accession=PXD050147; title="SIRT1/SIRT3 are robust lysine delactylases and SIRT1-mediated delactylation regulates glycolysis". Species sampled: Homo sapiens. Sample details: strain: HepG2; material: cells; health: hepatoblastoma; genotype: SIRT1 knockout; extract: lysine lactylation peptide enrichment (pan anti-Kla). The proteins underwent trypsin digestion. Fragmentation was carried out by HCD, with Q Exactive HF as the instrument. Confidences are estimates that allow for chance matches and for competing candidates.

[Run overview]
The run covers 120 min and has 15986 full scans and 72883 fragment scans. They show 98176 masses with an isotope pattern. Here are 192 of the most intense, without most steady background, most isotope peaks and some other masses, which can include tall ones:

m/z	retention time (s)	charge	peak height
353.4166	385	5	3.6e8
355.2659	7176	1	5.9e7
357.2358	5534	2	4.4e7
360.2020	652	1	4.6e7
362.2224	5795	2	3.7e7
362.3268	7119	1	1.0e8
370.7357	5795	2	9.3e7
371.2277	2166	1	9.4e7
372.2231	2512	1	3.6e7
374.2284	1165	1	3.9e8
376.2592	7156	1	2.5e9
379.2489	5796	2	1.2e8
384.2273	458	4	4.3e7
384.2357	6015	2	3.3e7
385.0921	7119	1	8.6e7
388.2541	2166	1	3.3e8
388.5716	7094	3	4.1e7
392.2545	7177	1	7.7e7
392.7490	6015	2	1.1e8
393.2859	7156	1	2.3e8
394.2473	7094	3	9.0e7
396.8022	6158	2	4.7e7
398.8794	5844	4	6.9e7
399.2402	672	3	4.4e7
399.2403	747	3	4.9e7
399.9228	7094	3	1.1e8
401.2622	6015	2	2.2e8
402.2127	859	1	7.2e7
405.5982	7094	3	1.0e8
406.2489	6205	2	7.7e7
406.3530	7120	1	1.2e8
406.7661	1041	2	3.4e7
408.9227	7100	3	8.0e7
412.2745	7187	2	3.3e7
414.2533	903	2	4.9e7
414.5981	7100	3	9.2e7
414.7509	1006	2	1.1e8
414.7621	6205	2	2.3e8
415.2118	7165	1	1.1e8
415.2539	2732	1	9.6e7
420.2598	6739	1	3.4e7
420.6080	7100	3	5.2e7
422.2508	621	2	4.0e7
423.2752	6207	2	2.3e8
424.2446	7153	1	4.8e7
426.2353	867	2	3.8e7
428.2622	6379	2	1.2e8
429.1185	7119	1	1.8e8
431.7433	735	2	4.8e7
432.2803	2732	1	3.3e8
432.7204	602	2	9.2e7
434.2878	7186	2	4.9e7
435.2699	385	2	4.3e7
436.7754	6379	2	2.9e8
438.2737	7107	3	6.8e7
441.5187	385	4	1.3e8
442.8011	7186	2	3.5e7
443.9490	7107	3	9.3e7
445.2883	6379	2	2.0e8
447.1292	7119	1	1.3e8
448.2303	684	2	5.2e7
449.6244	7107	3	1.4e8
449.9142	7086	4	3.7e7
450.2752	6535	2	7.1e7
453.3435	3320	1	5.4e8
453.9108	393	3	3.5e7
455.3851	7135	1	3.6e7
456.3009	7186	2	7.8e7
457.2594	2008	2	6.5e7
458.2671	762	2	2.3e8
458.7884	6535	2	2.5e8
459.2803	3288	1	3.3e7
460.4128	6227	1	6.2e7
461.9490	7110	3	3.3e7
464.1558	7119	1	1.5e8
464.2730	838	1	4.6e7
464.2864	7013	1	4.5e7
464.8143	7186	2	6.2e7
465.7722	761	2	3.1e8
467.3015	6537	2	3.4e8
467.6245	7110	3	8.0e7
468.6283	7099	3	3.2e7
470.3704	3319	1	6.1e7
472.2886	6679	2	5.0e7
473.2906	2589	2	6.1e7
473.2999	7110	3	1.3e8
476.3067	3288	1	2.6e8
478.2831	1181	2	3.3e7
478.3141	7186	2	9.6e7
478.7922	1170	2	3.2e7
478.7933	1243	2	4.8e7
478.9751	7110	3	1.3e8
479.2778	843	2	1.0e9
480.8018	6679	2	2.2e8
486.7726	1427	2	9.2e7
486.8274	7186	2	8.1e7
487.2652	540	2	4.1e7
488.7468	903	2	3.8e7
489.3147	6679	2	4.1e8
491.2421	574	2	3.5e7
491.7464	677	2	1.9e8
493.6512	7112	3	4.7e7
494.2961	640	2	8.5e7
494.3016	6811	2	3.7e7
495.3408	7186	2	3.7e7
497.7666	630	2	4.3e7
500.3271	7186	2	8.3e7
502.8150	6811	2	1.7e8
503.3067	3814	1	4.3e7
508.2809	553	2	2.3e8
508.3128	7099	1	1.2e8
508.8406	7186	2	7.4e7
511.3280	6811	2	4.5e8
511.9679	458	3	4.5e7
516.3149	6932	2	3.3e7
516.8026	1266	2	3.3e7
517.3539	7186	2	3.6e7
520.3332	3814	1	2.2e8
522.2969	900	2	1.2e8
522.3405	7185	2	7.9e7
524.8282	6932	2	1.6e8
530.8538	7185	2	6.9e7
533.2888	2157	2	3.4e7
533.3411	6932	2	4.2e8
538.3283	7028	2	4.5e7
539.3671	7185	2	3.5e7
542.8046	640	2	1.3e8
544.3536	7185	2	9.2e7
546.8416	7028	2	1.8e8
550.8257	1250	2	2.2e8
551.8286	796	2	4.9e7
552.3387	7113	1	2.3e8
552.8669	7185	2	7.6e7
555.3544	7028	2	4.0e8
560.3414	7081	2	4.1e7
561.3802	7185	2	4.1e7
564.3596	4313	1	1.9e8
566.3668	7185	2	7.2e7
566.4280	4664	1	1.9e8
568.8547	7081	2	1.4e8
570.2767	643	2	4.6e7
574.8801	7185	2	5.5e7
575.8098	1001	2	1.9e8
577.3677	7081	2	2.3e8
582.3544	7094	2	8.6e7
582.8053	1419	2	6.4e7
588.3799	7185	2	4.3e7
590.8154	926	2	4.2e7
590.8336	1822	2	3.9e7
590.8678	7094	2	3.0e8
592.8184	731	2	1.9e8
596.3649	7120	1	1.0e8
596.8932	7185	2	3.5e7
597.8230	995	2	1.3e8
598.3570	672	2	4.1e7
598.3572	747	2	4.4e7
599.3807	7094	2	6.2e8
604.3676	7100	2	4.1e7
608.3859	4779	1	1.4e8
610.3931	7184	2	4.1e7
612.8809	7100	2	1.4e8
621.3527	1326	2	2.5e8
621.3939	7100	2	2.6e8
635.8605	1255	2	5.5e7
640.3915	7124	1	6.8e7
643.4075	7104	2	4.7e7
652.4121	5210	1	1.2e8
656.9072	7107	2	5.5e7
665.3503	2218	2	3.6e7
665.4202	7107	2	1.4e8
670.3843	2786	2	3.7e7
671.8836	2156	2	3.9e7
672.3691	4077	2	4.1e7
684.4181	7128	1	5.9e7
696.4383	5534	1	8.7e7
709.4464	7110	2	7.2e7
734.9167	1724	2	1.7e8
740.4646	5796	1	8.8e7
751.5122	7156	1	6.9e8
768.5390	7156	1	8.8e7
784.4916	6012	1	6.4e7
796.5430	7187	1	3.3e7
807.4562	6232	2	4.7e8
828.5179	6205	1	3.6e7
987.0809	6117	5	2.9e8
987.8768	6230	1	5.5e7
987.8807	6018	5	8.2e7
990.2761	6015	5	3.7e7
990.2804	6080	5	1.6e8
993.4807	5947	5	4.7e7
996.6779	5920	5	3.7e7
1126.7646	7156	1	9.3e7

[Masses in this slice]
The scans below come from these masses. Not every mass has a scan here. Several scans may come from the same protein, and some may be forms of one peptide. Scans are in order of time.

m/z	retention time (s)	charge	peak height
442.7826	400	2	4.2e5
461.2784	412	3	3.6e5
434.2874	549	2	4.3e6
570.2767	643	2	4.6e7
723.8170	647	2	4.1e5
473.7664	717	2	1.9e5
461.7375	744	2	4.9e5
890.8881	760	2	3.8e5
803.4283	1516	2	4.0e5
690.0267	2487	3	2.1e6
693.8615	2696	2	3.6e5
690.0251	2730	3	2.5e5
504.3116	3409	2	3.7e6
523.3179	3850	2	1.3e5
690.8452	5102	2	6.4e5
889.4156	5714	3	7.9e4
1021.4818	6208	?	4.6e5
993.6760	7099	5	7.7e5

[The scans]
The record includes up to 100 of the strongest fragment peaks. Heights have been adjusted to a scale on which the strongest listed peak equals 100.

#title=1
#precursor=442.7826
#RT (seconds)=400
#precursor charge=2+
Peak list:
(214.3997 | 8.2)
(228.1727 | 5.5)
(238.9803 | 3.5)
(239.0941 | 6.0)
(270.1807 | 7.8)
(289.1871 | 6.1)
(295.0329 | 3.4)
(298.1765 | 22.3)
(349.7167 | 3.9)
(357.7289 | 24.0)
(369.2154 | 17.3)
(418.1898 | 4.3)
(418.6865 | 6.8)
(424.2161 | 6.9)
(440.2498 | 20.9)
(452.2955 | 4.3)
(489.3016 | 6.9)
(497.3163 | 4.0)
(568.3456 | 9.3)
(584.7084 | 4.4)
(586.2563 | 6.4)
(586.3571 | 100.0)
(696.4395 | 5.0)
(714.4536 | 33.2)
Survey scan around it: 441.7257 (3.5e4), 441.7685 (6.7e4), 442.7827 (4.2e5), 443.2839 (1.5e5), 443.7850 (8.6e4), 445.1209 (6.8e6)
Peptide: AVKPK[Lactyl]AAK
Estimated confidence: high, 85%
Close rivals: nothing close
Protein: Histone H1.2 (H1-2, P16403) (or a close relative)
Peak assignments:
int(VK)	228.1727
int(PK[Lactyl]-CO)	270.1807
y_3	289.1871
int(PK[Lactyl])	298.1765
y_6²⁺	357.7289
int(PK[Lactyl]A)	369.2154
int(PK[Lactyl]AA)	440.2498
y_4	489.3016
y_5	586.3571
y_6	714.4536

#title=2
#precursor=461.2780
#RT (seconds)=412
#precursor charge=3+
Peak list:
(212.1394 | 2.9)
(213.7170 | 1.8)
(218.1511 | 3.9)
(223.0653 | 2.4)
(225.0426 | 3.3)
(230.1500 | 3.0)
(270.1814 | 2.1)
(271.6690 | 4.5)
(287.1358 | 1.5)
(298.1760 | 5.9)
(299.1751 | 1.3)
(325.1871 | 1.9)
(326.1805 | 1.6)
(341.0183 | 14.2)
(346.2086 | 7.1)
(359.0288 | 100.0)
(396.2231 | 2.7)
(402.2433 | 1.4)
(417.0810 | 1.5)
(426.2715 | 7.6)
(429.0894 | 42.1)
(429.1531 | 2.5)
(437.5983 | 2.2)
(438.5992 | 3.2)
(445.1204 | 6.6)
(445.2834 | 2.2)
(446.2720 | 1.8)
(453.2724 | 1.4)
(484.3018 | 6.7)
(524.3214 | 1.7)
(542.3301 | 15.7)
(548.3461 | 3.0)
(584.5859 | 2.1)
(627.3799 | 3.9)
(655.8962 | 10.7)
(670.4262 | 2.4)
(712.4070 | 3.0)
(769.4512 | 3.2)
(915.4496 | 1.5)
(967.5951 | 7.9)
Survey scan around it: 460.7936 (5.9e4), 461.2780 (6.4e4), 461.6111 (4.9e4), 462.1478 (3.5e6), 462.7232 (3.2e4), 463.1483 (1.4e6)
Peptide: AGGTKPK[Lactyl]KPVGAAK
Estimated confidence: moderate, 70%
Close rivals: nothing close
Protein: Histone H1.2 (H1-2, P16403), if the peptide is right
Peak assignments:
y_2	218.1511
y_6²⁺	271.6690
b_4	287.1358
int(PVGA)	325.1871
y_4	346.2086
int(PVGAA)	396.2231
int(KPK[Lactyl])	426.2715
y_13³⁺	437.5983
y_5	445.2834
y_9²⁺	484.3018
y_6	542.3301
y_10²⁺	548.3461
y_12²⁺	627.3799
y_13²⁺	655.8962
y_7	670.4262
b_7	712.4070
y_9	967.5951

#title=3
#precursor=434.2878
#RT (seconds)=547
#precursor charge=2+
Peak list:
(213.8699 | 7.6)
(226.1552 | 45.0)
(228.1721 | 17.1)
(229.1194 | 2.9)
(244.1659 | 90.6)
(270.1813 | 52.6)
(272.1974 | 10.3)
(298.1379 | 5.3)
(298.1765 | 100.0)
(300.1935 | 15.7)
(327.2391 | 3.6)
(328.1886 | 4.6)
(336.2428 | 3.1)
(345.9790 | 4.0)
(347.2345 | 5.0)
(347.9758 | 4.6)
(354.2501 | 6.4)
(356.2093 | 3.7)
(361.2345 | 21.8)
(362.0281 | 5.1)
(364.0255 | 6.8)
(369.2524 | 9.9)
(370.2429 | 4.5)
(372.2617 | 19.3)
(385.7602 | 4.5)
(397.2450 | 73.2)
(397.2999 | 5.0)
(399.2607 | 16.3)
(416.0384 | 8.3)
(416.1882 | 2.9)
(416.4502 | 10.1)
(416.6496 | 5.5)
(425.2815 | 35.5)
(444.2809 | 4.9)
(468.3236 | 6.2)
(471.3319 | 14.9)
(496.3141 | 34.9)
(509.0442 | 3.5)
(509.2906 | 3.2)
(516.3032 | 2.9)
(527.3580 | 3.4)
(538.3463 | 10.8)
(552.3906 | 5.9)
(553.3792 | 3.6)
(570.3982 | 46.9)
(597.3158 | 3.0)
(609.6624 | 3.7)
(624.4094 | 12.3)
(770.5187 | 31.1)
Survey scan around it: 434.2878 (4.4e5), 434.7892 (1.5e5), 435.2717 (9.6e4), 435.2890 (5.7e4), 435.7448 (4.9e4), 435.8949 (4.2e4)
Peptide: PK[Lactyl]VVKPK
Estimated confidence: high, 90%
Close rivals: nothing close
Protein: Histone H1.2 (H1-2, P16403)
Peak assignments:
y_2-H2O	226.1552
int(VK)	228.1721
y_2	244.1659
a_2	270.1813
int(K[Lactyl]V-CO)	272.1974
b_2	298.1765
int(K[Lactyl]V)	300.1935
int(VVK)	327.2391
y_3-H2O	354.2501
b_6²⁺	361.2345
a_3	369.2524
y_3	372.2617
y_6²⁺	385.7602
b_3	397.2450
int(K[Lactyl]VV)	399.2607
precursor-H2O²⁺	425.2815
y_4	471.3319
b_4	496.3141
int(K[Lactyl]VVK)	527.3580
y_5	570.3982
b_5	624.4094
y_6	770.5187

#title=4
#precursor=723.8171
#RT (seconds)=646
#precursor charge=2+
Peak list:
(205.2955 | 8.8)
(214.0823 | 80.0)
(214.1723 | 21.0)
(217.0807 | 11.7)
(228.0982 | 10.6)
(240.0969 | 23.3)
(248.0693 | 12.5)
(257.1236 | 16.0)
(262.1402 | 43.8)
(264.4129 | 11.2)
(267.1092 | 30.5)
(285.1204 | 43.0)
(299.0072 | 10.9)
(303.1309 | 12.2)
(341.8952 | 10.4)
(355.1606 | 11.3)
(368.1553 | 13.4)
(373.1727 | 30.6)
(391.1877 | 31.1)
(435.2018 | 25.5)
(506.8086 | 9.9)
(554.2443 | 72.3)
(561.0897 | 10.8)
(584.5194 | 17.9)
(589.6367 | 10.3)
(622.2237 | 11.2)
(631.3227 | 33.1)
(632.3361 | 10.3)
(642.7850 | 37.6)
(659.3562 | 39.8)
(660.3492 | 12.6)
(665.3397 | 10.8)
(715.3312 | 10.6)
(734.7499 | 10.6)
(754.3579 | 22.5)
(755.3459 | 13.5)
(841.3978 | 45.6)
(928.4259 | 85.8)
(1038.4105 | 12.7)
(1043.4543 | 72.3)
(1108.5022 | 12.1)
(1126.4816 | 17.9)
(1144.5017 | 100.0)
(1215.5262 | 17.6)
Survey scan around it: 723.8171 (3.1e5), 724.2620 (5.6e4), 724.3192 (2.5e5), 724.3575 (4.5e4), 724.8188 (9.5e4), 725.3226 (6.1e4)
Peptide: GSSATDSSK[Lactyl]YEDK
Estimated confidence: high, 90%
Close rivals: nothing close
Protein: PWWP domain-containing protein 2A (PWWP2A, Q96N64)
Peak assignments:
b_3-H2O	214.0823
int(TD)	217.0807
y_2	262.1402
b_4-H2O	285.1204
b_4	303.1309
y_3-H2O	373.1727
y_3	391.1877
y_4	554.2443
y_11-H2O²⁺	642.7850
y_5	754.3579
y_6	841.3978
y_7	928.4259
y_8	1043.4543
y_9-H2O	1126.4816
y_9	1144.5017
y_10	1215.5262

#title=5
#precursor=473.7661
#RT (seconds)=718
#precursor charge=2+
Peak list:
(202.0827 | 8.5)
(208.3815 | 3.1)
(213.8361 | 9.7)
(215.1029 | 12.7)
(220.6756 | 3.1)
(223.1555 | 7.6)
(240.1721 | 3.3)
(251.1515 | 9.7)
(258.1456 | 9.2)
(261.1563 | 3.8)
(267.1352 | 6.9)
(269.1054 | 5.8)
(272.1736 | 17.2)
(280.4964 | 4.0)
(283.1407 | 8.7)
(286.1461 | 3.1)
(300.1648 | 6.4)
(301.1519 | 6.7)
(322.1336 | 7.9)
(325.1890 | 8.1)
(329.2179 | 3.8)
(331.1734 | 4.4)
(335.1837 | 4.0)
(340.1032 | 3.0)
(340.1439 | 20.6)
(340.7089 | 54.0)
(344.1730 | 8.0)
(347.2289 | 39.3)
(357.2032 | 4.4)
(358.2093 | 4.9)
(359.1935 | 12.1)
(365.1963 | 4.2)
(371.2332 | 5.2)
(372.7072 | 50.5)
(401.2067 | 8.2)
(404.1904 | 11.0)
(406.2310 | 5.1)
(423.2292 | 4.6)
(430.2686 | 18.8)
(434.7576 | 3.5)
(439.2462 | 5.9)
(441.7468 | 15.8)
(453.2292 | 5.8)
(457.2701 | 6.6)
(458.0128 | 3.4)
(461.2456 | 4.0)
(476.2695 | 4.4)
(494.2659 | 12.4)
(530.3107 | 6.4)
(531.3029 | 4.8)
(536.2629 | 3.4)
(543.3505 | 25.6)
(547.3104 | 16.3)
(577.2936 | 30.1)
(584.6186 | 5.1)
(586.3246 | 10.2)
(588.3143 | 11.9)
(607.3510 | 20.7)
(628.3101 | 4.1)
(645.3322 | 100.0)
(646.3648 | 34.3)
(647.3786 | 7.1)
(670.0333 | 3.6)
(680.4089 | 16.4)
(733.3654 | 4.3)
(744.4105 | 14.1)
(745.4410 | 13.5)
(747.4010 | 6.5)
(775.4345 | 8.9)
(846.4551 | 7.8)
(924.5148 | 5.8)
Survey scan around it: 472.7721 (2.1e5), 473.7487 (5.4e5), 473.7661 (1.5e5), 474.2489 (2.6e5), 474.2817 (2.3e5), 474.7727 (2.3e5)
Peptide: NSVVAEK[Lactyl]K
Estimated confidence: high, 85%
Close rivals: nothing close
Protein: PWWP domain-containing protein 2A (PWWP2A, Q96N64)
Peak assignments:
b_2	202.0827
b_3-H2O	283.1407
b_3	301.1519
y_2-H2O	329.2179
y_2	347.2289
y_3	476.2695
y_4	547.3104
y_5	646.3648
y_6	745.4410

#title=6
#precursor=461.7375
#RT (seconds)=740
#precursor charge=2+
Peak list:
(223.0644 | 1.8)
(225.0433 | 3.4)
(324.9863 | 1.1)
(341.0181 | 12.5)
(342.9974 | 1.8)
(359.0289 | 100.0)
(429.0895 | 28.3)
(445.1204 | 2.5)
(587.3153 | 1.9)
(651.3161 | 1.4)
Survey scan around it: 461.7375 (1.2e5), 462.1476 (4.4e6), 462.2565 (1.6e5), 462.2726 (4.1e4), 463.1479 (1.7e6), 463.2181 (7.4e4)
Peptide: TGLEK[Lactyl]M[Oxidation]R
Estimated confidence: very low, 30%
Close rivals: nothing close
Protein: PWWP domain-containing protein 2A (PWWP2A, Q96N64), if the peptide is right
Peak assignments:
y_4-CH4SO	587.3153
y_4	651.3161

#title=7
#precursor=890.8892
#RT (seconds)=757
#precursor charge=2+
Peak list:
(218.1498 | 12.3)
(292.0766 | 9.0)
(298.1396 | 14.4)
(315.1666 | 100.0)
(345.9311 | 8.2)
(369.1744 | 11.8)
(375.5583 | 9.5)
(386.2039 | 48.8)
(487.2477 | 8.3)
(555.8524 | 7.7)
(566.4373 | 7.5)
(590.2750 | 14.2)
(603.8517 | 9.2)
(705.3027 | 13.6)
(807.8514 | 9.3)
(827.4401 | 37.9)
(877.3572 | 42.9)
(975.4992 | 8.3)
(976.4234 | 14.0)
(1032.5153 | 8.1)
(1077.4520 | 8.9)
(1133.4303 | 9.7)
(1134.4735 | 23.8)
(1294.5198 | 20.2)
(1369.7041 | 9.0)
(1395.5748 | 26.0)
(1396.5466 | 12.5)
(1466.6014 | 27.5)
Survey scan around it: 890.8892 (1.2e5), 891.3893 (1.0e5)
Peptide: NK[Lactyl]ATC[Carbamidomethyl]GTVGDDNEEAK
Estimated confidence: moderate, 75%
Close rivals: nothing close
Protein: Coilin (COIL, P38432), if the peptide is right
Peak assignments:
y_2	218.1498
b_2-NH3	298.1396
b_2	315.1666
b_3-NH3	369.1744
b_3	386.2039
b_4	487.2477
y_5	590.2750
y_6	705.3027
y_8	877.3572
y_9	976.4234
y_10	1077.4520
y_11	1134.4735
y_12	1294.5198
y_13	1395.5748
y_14	1466.6014

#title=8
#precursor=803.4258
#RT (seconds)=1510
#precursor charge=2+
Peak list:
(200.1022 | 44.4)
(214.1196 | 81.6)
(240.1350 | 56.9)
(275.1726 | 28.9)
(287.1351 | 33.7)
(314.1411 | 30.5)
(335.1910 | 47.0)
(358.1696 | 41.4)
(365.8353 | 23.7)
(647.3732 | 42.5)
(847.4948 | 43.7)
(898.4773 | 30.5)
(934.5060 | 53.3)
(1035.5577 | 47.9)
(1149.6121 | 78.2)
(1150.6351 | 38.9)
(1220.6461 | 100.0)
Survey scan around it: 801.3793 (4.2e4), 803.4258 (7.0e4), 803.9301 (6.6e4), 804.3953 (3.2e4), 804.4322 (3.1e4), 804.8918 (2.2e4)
Peptide: VSAQANTSK[Lactyl]AQLSTK
Estimated confidence: high, 90%
Close rivals: nothing close
Protein: PWWP domain-containing protein 2A (PWWP2A, Q96N64)
Peak assignments:
int(AQ)	200.1022
b_3-H2O	240.1350
int(SAQ)	287.1351
y_3	335.1910
int(SAQA)	358.1696
y_6	647.3732
y_7	847.4948
y_8	934.5060
y_9	1035.5577
y_10	1149.6121
y_11	1220.6461

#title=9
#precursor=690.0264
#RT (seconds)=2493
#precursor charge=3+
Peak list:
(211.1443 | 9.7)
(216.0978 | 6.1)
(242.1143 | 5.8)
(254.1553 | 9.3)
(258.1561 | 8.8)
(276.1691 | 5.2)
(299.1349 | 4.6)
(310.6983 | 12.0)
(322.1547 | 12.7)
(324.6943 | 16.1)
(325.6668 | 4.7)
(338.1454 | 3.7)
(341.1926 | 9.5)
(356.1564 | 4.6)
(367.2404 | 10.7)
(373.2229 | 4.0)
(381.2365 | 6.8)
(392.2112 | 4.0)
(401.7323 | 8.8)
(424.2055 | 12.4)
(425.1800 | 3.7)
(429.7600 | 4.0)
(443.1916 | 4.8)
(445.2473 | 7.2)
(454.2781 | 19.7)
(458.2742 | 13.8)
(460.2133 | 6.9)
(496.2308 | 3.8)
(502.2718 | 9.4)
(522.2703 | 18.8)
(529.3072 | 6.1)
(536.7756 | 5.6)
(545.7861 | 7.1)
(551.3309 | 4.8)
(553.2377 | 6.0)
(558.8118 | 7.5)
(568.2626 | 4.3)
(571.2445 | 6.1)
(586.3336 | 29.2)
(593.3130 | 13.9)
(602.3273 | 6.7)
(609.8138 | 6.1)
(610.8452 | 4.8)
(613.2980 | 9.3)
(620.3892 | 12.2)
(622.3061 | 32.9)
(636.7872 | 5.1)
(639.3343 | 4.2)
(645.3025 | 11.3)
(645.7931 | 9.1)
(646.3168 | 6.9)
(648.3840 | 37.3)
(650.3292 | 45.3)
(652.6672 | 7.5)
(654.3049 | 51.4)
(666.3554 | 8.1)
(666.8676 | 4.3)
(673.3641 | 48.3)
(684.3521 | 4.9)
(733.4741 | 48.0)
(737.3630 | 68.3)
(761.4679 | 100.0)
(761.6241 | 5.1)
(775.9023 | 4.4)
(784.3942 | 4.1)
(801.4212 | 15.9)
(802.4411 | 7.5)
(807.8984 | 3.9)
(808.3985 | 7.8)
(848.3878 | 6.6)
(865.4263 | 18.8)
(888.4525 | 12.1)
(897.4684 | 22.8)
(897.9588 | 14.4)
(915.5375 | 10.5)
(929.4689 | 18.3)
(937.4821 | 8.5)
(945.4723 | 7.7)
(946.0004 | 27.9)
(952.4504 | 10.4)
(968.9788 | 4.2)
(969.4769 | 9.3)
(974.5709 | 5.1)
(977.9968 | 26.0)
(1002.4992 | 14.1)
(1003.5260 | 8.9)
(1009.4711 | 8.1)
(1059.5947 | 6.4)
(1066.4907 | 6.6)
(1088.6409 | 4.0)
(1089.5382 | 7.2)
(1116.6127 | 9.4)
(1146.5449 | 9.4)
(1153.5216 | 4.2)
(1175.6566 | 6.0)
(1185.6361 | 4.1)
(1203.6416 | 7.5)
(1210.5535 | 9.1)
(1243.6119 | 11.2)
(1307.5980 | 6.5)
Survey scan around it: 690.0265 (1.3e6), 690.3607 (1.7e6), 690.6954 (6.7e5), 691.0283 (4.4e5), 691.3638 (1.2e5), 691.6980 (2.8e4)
Peptide: LPSRPPLPGSGGSQSGAK[Lactyl]M[Oxidation]R
Estimated confidence: moderate, 75%
Close rivals: nothing close
Protein: Protein phosphatase methylesterase 1 (PPME1, Q9Y570), if the peptide is right
Peak assignments:
b_2	211.1443
int(SQ)	216.0978
int(PGS)	242.1143
y_2-CH4SO	258.1561
b_5²⁺	276.1691
int(PGSG)	299.1349
y_2	322.1547
b_6²⁺	324.6943
y_5²⁺	325.6668
int(PSR)	341.1926
int(PGSGG)	356.1564
b_7²⁺	381.2365
y_7-H2O²⁺	424.2055
b_8²⁺	429.7600
int(PGSGGS)	443.1916
b_4	454.2781
b_9²⁺	458.2742
y_9-H2O²⁺	496.2308
y_3	522.2703
y_4-CH4SO	529.3072
b_5	551.3309
b_12²⁺	558.8118
y_11-H2O²⁺	568.2626
y_5-CH4SO	586.3336
y_4	593.3130
b_13²⁺	602.3273
a_6	620.3892
y_13-CH4SO²⁺	622.3061
y_13-H2O²⁺	645.3025
y_13-NH3²⁺	645.7931
b_6	648.3840
y_5	650.3292
y_13²⁺	654.3049
b_14²⁺	666.3554
y_6-CH4SO	673.3641
precursor-NH3³⁺	684.3521
a_7	733.4741
y_6	737.3630
b_7	761.4679
y_16-CH4SO²⁺	775.9023
y_7-CH4SO	801.4212
y_16²⁺	807.8984
y_7-NH3	848.3878
y_7	865.4263
y_8-CH4SO	888.4525
y_18-CH4SO²⁺	897.4684
b_9	915.5375
y_18²⁺	929.4689
y_9-CH4SO	945.4723
y_8	952.4504
y_19-H2O²⁺	968.9788
y_19-NH3²⁺	969.4769
y_19²⁺	977.9968
y_10-CH4SO	1002.4992
y_9	1009.4711
b_11	1059.5947
y_10	1066.4907
b_12	1116.6127
y_12-CH4SO	1146.5449
y_11	1153.5216
a_13	1175.6566
b_13-H2O	1185.6361
b_13	1203.6416
y_12	1210.5535
y_13	1307.5980

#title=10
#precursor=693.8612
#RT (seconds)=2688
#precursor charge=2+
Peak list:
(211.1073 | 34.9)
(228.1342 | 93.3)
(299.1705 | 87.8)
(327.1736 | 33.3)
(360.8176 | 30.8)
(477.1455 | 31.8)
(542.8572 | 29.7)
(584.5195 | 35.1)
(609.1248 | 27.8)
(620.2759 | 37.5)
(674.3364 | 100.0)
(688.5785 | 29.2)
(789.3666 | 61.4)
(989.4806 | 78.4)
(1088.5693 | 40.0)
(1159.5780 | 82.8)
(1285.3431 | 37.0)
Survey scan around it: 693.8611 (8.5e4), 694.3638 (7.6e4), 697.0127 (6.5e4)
Peptide: VQAVK[Lactyl]DWANQR
Estimated confidence: moderate, 75%
Close rivals: nothing close
Protein: Coilin (COIL, P38432), if the peptide is right
Peak assignments:
b_2-NH3	211.1073
b_2	228.1342
b_3	299.1705
y_5	674.3364
y_6	789.3666
y_7	989.4806
y_9	1159.5780

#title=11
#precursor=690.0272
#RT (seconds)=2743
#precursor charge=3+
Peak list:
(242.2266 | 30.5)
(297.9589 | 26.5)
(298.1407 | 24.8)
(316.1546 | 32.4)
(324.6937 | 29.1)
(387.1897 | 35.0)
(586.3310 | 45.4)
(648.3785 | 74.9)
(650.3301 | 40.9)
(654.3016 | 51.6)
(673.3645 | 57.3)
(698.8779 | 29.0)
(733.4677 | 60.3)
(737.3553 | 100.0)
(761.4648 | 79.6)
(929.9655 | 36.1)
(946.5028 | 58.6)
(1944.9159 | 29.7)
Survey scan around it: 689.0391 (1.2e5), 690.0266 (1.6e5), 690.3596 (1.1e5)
Peptide: LPSRPPLPGSGGSQSGAK[Lactyl]M[Oxidation]R
Estimated confidence: low, 40%
Close rivals: nothing close
Protein: Protein phosphatase methylesterase 1 (PPME1, Q9Y570), if the peptide is right
Peak assignments:
b_6²⁺	324.6937
y_5-CH4SO	586.3310
b_6	648.3785
y_5	650.3301
y_13²⁺	654.3016
y_6-CH4SO	673.3645
a_7	733.4677
y_6	737.3553
b_7	761.4648

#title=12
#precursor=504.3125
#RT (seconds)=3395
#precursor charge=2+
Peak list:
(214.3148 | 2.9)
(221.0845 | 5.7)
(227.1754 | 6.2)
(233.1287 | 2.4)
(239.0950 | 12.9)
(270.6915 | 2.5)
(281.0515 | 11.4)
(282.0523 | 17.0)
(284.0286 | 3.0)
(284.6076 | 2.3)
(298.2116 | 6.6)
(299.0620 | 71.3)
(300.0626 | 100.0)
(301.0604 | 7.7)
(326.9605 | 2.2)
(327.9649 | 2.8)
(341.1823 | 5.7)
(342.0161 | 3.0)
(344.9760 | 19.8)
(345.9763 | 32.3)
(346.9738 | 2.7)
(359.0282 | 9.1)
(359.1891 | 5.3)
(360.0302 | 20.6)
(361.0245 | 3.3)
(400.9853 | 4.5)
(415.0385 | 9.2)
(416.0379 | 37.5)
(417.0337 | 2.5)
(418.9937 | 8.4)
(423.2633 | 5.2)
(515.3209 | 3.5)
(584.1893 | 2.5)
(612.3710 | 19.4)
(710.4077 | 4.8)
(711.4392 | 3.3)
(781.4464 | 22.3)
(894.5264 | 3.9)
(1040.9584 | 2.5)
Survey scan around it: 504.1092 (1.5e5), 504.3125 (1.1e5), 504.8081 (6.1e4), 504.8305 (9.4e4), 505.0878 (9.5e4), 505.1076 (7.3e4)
Peptide: ILASK[Lactyl]YLK
Estimated confidence: very low, 35%
Close rivals: nothing close
Protein: Chromatin accessibility complex protein 1 (CHRAC1, Q9NRG0), if the peptide is right
Peak assignments:
b_2	227.1754
b_3	298.2116
y_3	423.2633
y_5	710.4077
y_6	781.4464
y_7	894.5264

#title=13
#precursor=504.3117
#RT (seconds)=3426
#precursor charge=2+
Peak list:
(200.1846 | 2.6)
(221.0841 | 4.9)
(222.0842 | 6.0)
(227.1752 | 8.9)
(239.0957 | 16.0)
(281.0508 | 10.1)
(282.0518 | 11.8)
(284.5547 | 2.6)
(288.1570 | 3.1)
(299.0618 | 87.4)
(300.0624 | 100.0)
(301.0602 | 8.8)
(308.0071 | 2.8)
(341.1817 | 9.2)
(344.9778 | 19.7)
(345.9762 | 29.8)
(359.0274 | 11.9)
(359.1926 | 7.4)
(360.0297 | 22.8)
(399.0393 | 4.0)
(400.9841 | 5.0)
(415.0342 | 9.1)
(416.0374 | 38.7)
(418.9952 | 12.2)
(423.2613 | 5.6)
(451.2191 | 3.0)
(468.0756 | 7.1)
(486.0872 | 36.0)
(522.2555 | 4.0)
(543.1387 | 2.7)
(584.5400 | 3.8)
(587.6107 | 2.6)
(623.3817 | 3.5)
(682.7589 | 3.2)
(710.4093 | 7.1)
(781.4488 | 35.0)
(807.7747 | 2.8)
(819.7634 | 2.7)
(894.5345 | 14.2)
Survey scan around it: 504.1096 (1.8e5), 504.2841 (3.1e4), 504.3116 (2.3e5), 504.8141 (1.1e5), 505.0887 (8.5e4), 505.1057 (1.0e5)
Peptide: ILASK[Lactyl]YLK
Estimated confidence: low, 40%
Close rivals: nothing close
Protein: Chromatin accessibility complex protein 1 (CHRAC1, Q9NRG0), if the peptide is right
Peak assignments:
b_2	227.1752
y_3	423.2613
y_4	623.3817
y_5	710.4093
y_6	781.4488
y_7	894.5345

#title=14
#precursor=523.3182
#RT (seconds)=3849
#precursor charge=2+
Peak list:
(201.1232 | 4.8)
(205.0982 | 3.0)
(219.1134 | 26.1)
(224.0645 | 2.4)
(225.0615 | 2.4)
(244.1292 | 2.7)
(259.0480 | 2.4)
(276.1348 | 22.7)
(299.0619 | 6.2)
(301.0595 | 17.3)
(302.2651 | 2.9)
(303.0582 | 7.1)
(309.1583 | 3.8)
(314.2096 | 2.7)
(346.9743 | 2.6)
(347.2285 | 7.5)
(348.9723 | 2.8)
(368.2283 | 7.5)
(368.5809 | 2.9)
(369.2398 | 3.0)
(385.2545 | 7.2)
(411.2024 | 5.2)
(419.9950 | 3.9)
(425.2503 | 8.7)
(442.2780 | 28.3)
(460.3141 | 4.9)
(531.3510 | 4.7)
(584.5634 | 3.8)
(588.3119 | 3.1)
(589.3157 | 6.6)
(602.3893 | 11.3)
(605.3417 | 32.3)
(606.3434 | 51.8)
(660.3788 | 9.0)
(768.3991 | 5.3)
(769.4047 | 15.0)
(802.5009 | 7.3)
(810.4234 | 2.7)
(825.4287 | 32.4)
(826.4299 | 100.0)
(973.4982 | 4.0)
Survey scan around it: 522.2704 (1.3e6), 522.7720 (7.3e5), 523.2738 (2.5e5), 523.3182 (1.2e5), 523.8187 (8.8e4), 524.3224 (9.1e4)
Peptide: SGVSLAALK[Lactyl]K
Estimated confidence: very low, 35%
Close rivals: nothing close
Protein: Histone H1.2 (H1-2, P16403) (or a close relative), if the peptide is right
Peak assignments:
b_3	244.1292
y_2	347.2285
y_3	460.3141
y_4	531.3510
y_5	602.3893
y_7	802.5009

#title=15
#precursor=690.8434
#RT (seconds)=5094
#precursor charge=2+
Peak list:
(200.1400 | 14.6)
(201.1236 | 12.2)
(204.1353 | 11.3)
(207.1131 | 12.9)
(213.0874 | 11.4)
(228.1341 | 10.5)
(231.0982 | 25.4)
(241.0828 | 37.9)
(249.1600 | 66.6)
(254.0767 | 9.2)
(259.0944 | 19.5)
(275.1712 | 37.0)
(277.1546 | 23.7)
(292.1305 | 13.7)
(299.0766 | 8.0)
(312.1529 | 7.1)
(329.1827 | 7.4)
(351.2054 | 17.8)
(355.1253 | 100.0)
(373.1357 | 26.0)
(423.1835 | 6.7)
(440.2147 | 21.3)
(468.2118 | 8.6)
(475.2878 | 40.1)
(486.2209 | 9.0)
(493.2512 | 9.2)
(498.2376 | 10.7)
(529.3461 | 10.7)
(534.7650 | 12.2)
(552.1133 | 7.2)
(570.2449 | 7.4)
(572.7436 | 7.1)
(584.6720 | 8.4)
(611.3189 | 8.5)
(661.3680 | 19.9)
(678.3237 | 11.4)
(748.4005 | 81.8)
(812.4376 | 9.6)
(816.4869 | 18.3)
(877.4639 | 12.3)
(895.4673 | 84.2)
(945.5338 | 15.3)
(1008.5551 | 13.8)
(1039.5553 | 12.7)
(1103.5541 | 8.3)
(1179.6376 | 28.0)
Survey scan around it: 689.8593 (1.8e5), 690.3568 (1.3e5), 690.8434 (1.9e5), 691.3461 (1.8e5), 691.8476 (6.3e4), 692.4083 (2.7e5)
Peptide: EENLFSWK[Lactyl]GAK
Estimated confidence: moderate, 75%
Close rivals: nothing close
Protein: Coilin (COIL, P38432), if the peptide is right
Peak assignments:
y_2-H2O	200.1400
y_2-NH3	201.1236
int(NL)	228.1341
a_2	231.0982
b_2-H2O	241.0828
b_2	259.0944
y_3	275.1712
int(K[Lactyl]GA)	329.1827
b_3-H2O	355.1253
b_3	373.1357
b_4-H2O	468.2118
y_4	475.2878
b_4	486.2209
y_5	661.3680
y_6	748.4005
y_7-H2O	877.4639
y_7	895.4673
y_8	1008.5551

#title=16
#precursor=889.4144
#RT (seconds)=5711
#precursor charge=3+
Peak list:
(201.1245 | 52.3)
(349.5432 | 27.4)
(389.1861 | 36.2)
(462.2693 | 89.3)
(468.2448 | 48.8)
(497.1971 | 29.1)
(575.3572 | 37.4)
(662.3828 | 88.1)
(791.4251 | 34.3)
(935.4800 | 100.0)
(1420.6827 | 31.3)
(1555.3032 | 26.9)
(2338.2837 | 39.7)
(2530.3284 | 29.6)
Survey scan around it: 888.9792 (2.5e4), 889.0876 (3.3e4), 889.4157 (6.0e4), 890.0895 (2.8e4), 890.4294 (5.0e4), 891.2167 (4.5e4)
Peptide: SIVEGIIEEEEEDEEGSESISK[Lactyl]R as its M+1 isotope
Estimated confidence: low, 40%
Close rivals: nothing close
Protein: Protein phosphatase methylesterase 1 (PPME1, Q9Y570), if the peptide is right
Peak assignments:
b_2	201.1245
y_3	462.2693
y_8²⁺	468.2448
y_4	575.3572
y_5	662.3828
y_6	791.4251
y_8	935.4800

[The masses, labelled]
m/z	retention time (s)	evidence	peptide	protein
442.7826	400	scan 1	AVKPK[Lactyl]AAK	H1-2 (or a close relative)
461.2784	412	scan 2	AGGTKPK[Lactyl]KPVGAAK (uncertain)	H1-2, if the peptide is right
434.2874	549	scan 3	PK[Lactyl]VVKPK	H1-2
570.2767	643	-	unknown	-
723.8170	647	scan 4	GSSATDSSK[Lactyl]YEDK	PWWP2A
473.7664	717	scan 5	NSVVAEK[Lactyl]K	PWWP2A
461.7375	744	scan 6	TGLEK[Lactyl]M[Oxidation]R (only a guess)	PWWP2A, if the peptide is right
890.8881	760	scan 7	NK[Lactyl]ATC[Carbamidomethyl]GTVGDDNEEAK (uncertain)	COIL, if the peptide is right
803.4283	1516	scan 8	VSAQANTSK[Lactyl]AQLSTK	PWWP2A
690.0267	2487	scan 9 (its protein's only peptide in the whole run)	LPSRPPLPGSGGSQSGAK[Lactyl]M[Oxidation]R (uncertain)	PPME1, if the peptide is right (rests on one peptide)
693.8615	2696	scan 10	VQAVK[Lactyl]DWANQR (uncertain)	COIL, if the peptide is right
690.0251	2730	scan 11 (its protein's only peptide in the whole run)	LPSRPPLPGSGGSQSGAK[Lactyl]M[Oxidation]R (only a guess)	PPME1, if the peptide is right (rests on one peptide)
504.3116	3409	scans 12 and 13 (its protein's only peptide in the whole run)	ILASK[Lactyl]YLK (only a guess)	CHRAC1, if the peptide is right (rests on one peptide)
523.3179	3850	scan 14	SGVSLAALK[Lactyl]K (only a guess)	H1-2 (or a close relative), if the peptide is right
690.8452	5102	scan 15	EENLFSWK[Lactyl]GAK (uncertain)	COIL, if the peptide is right
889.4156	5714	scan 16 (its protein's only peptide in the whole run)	SIVEGIIEEEEEDEEGSESISK[Lactyl]R as its M+1 isotope (only a guess)	PPME1, if the peptide is right (rests on one peptide)
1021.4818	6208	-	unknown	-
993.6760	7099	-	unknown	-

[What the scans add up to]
- Scans 1 and 3: 2 peptides of Histone H1.2 (H1-2, P16403). These scans cover residues 192-206 of its 213 residues. 1 of the peptides could also come from a close relative. Scans 2 and 14 may belong here too.
- Scans 4, 5 and 8: 3 peptides of PWWP domain-containing protein 2A (PWWP2A, Q96N64). These scans cover residues 327-334, 339-351 and 401-415 of its 755 residues. Scan 6 may belong here too.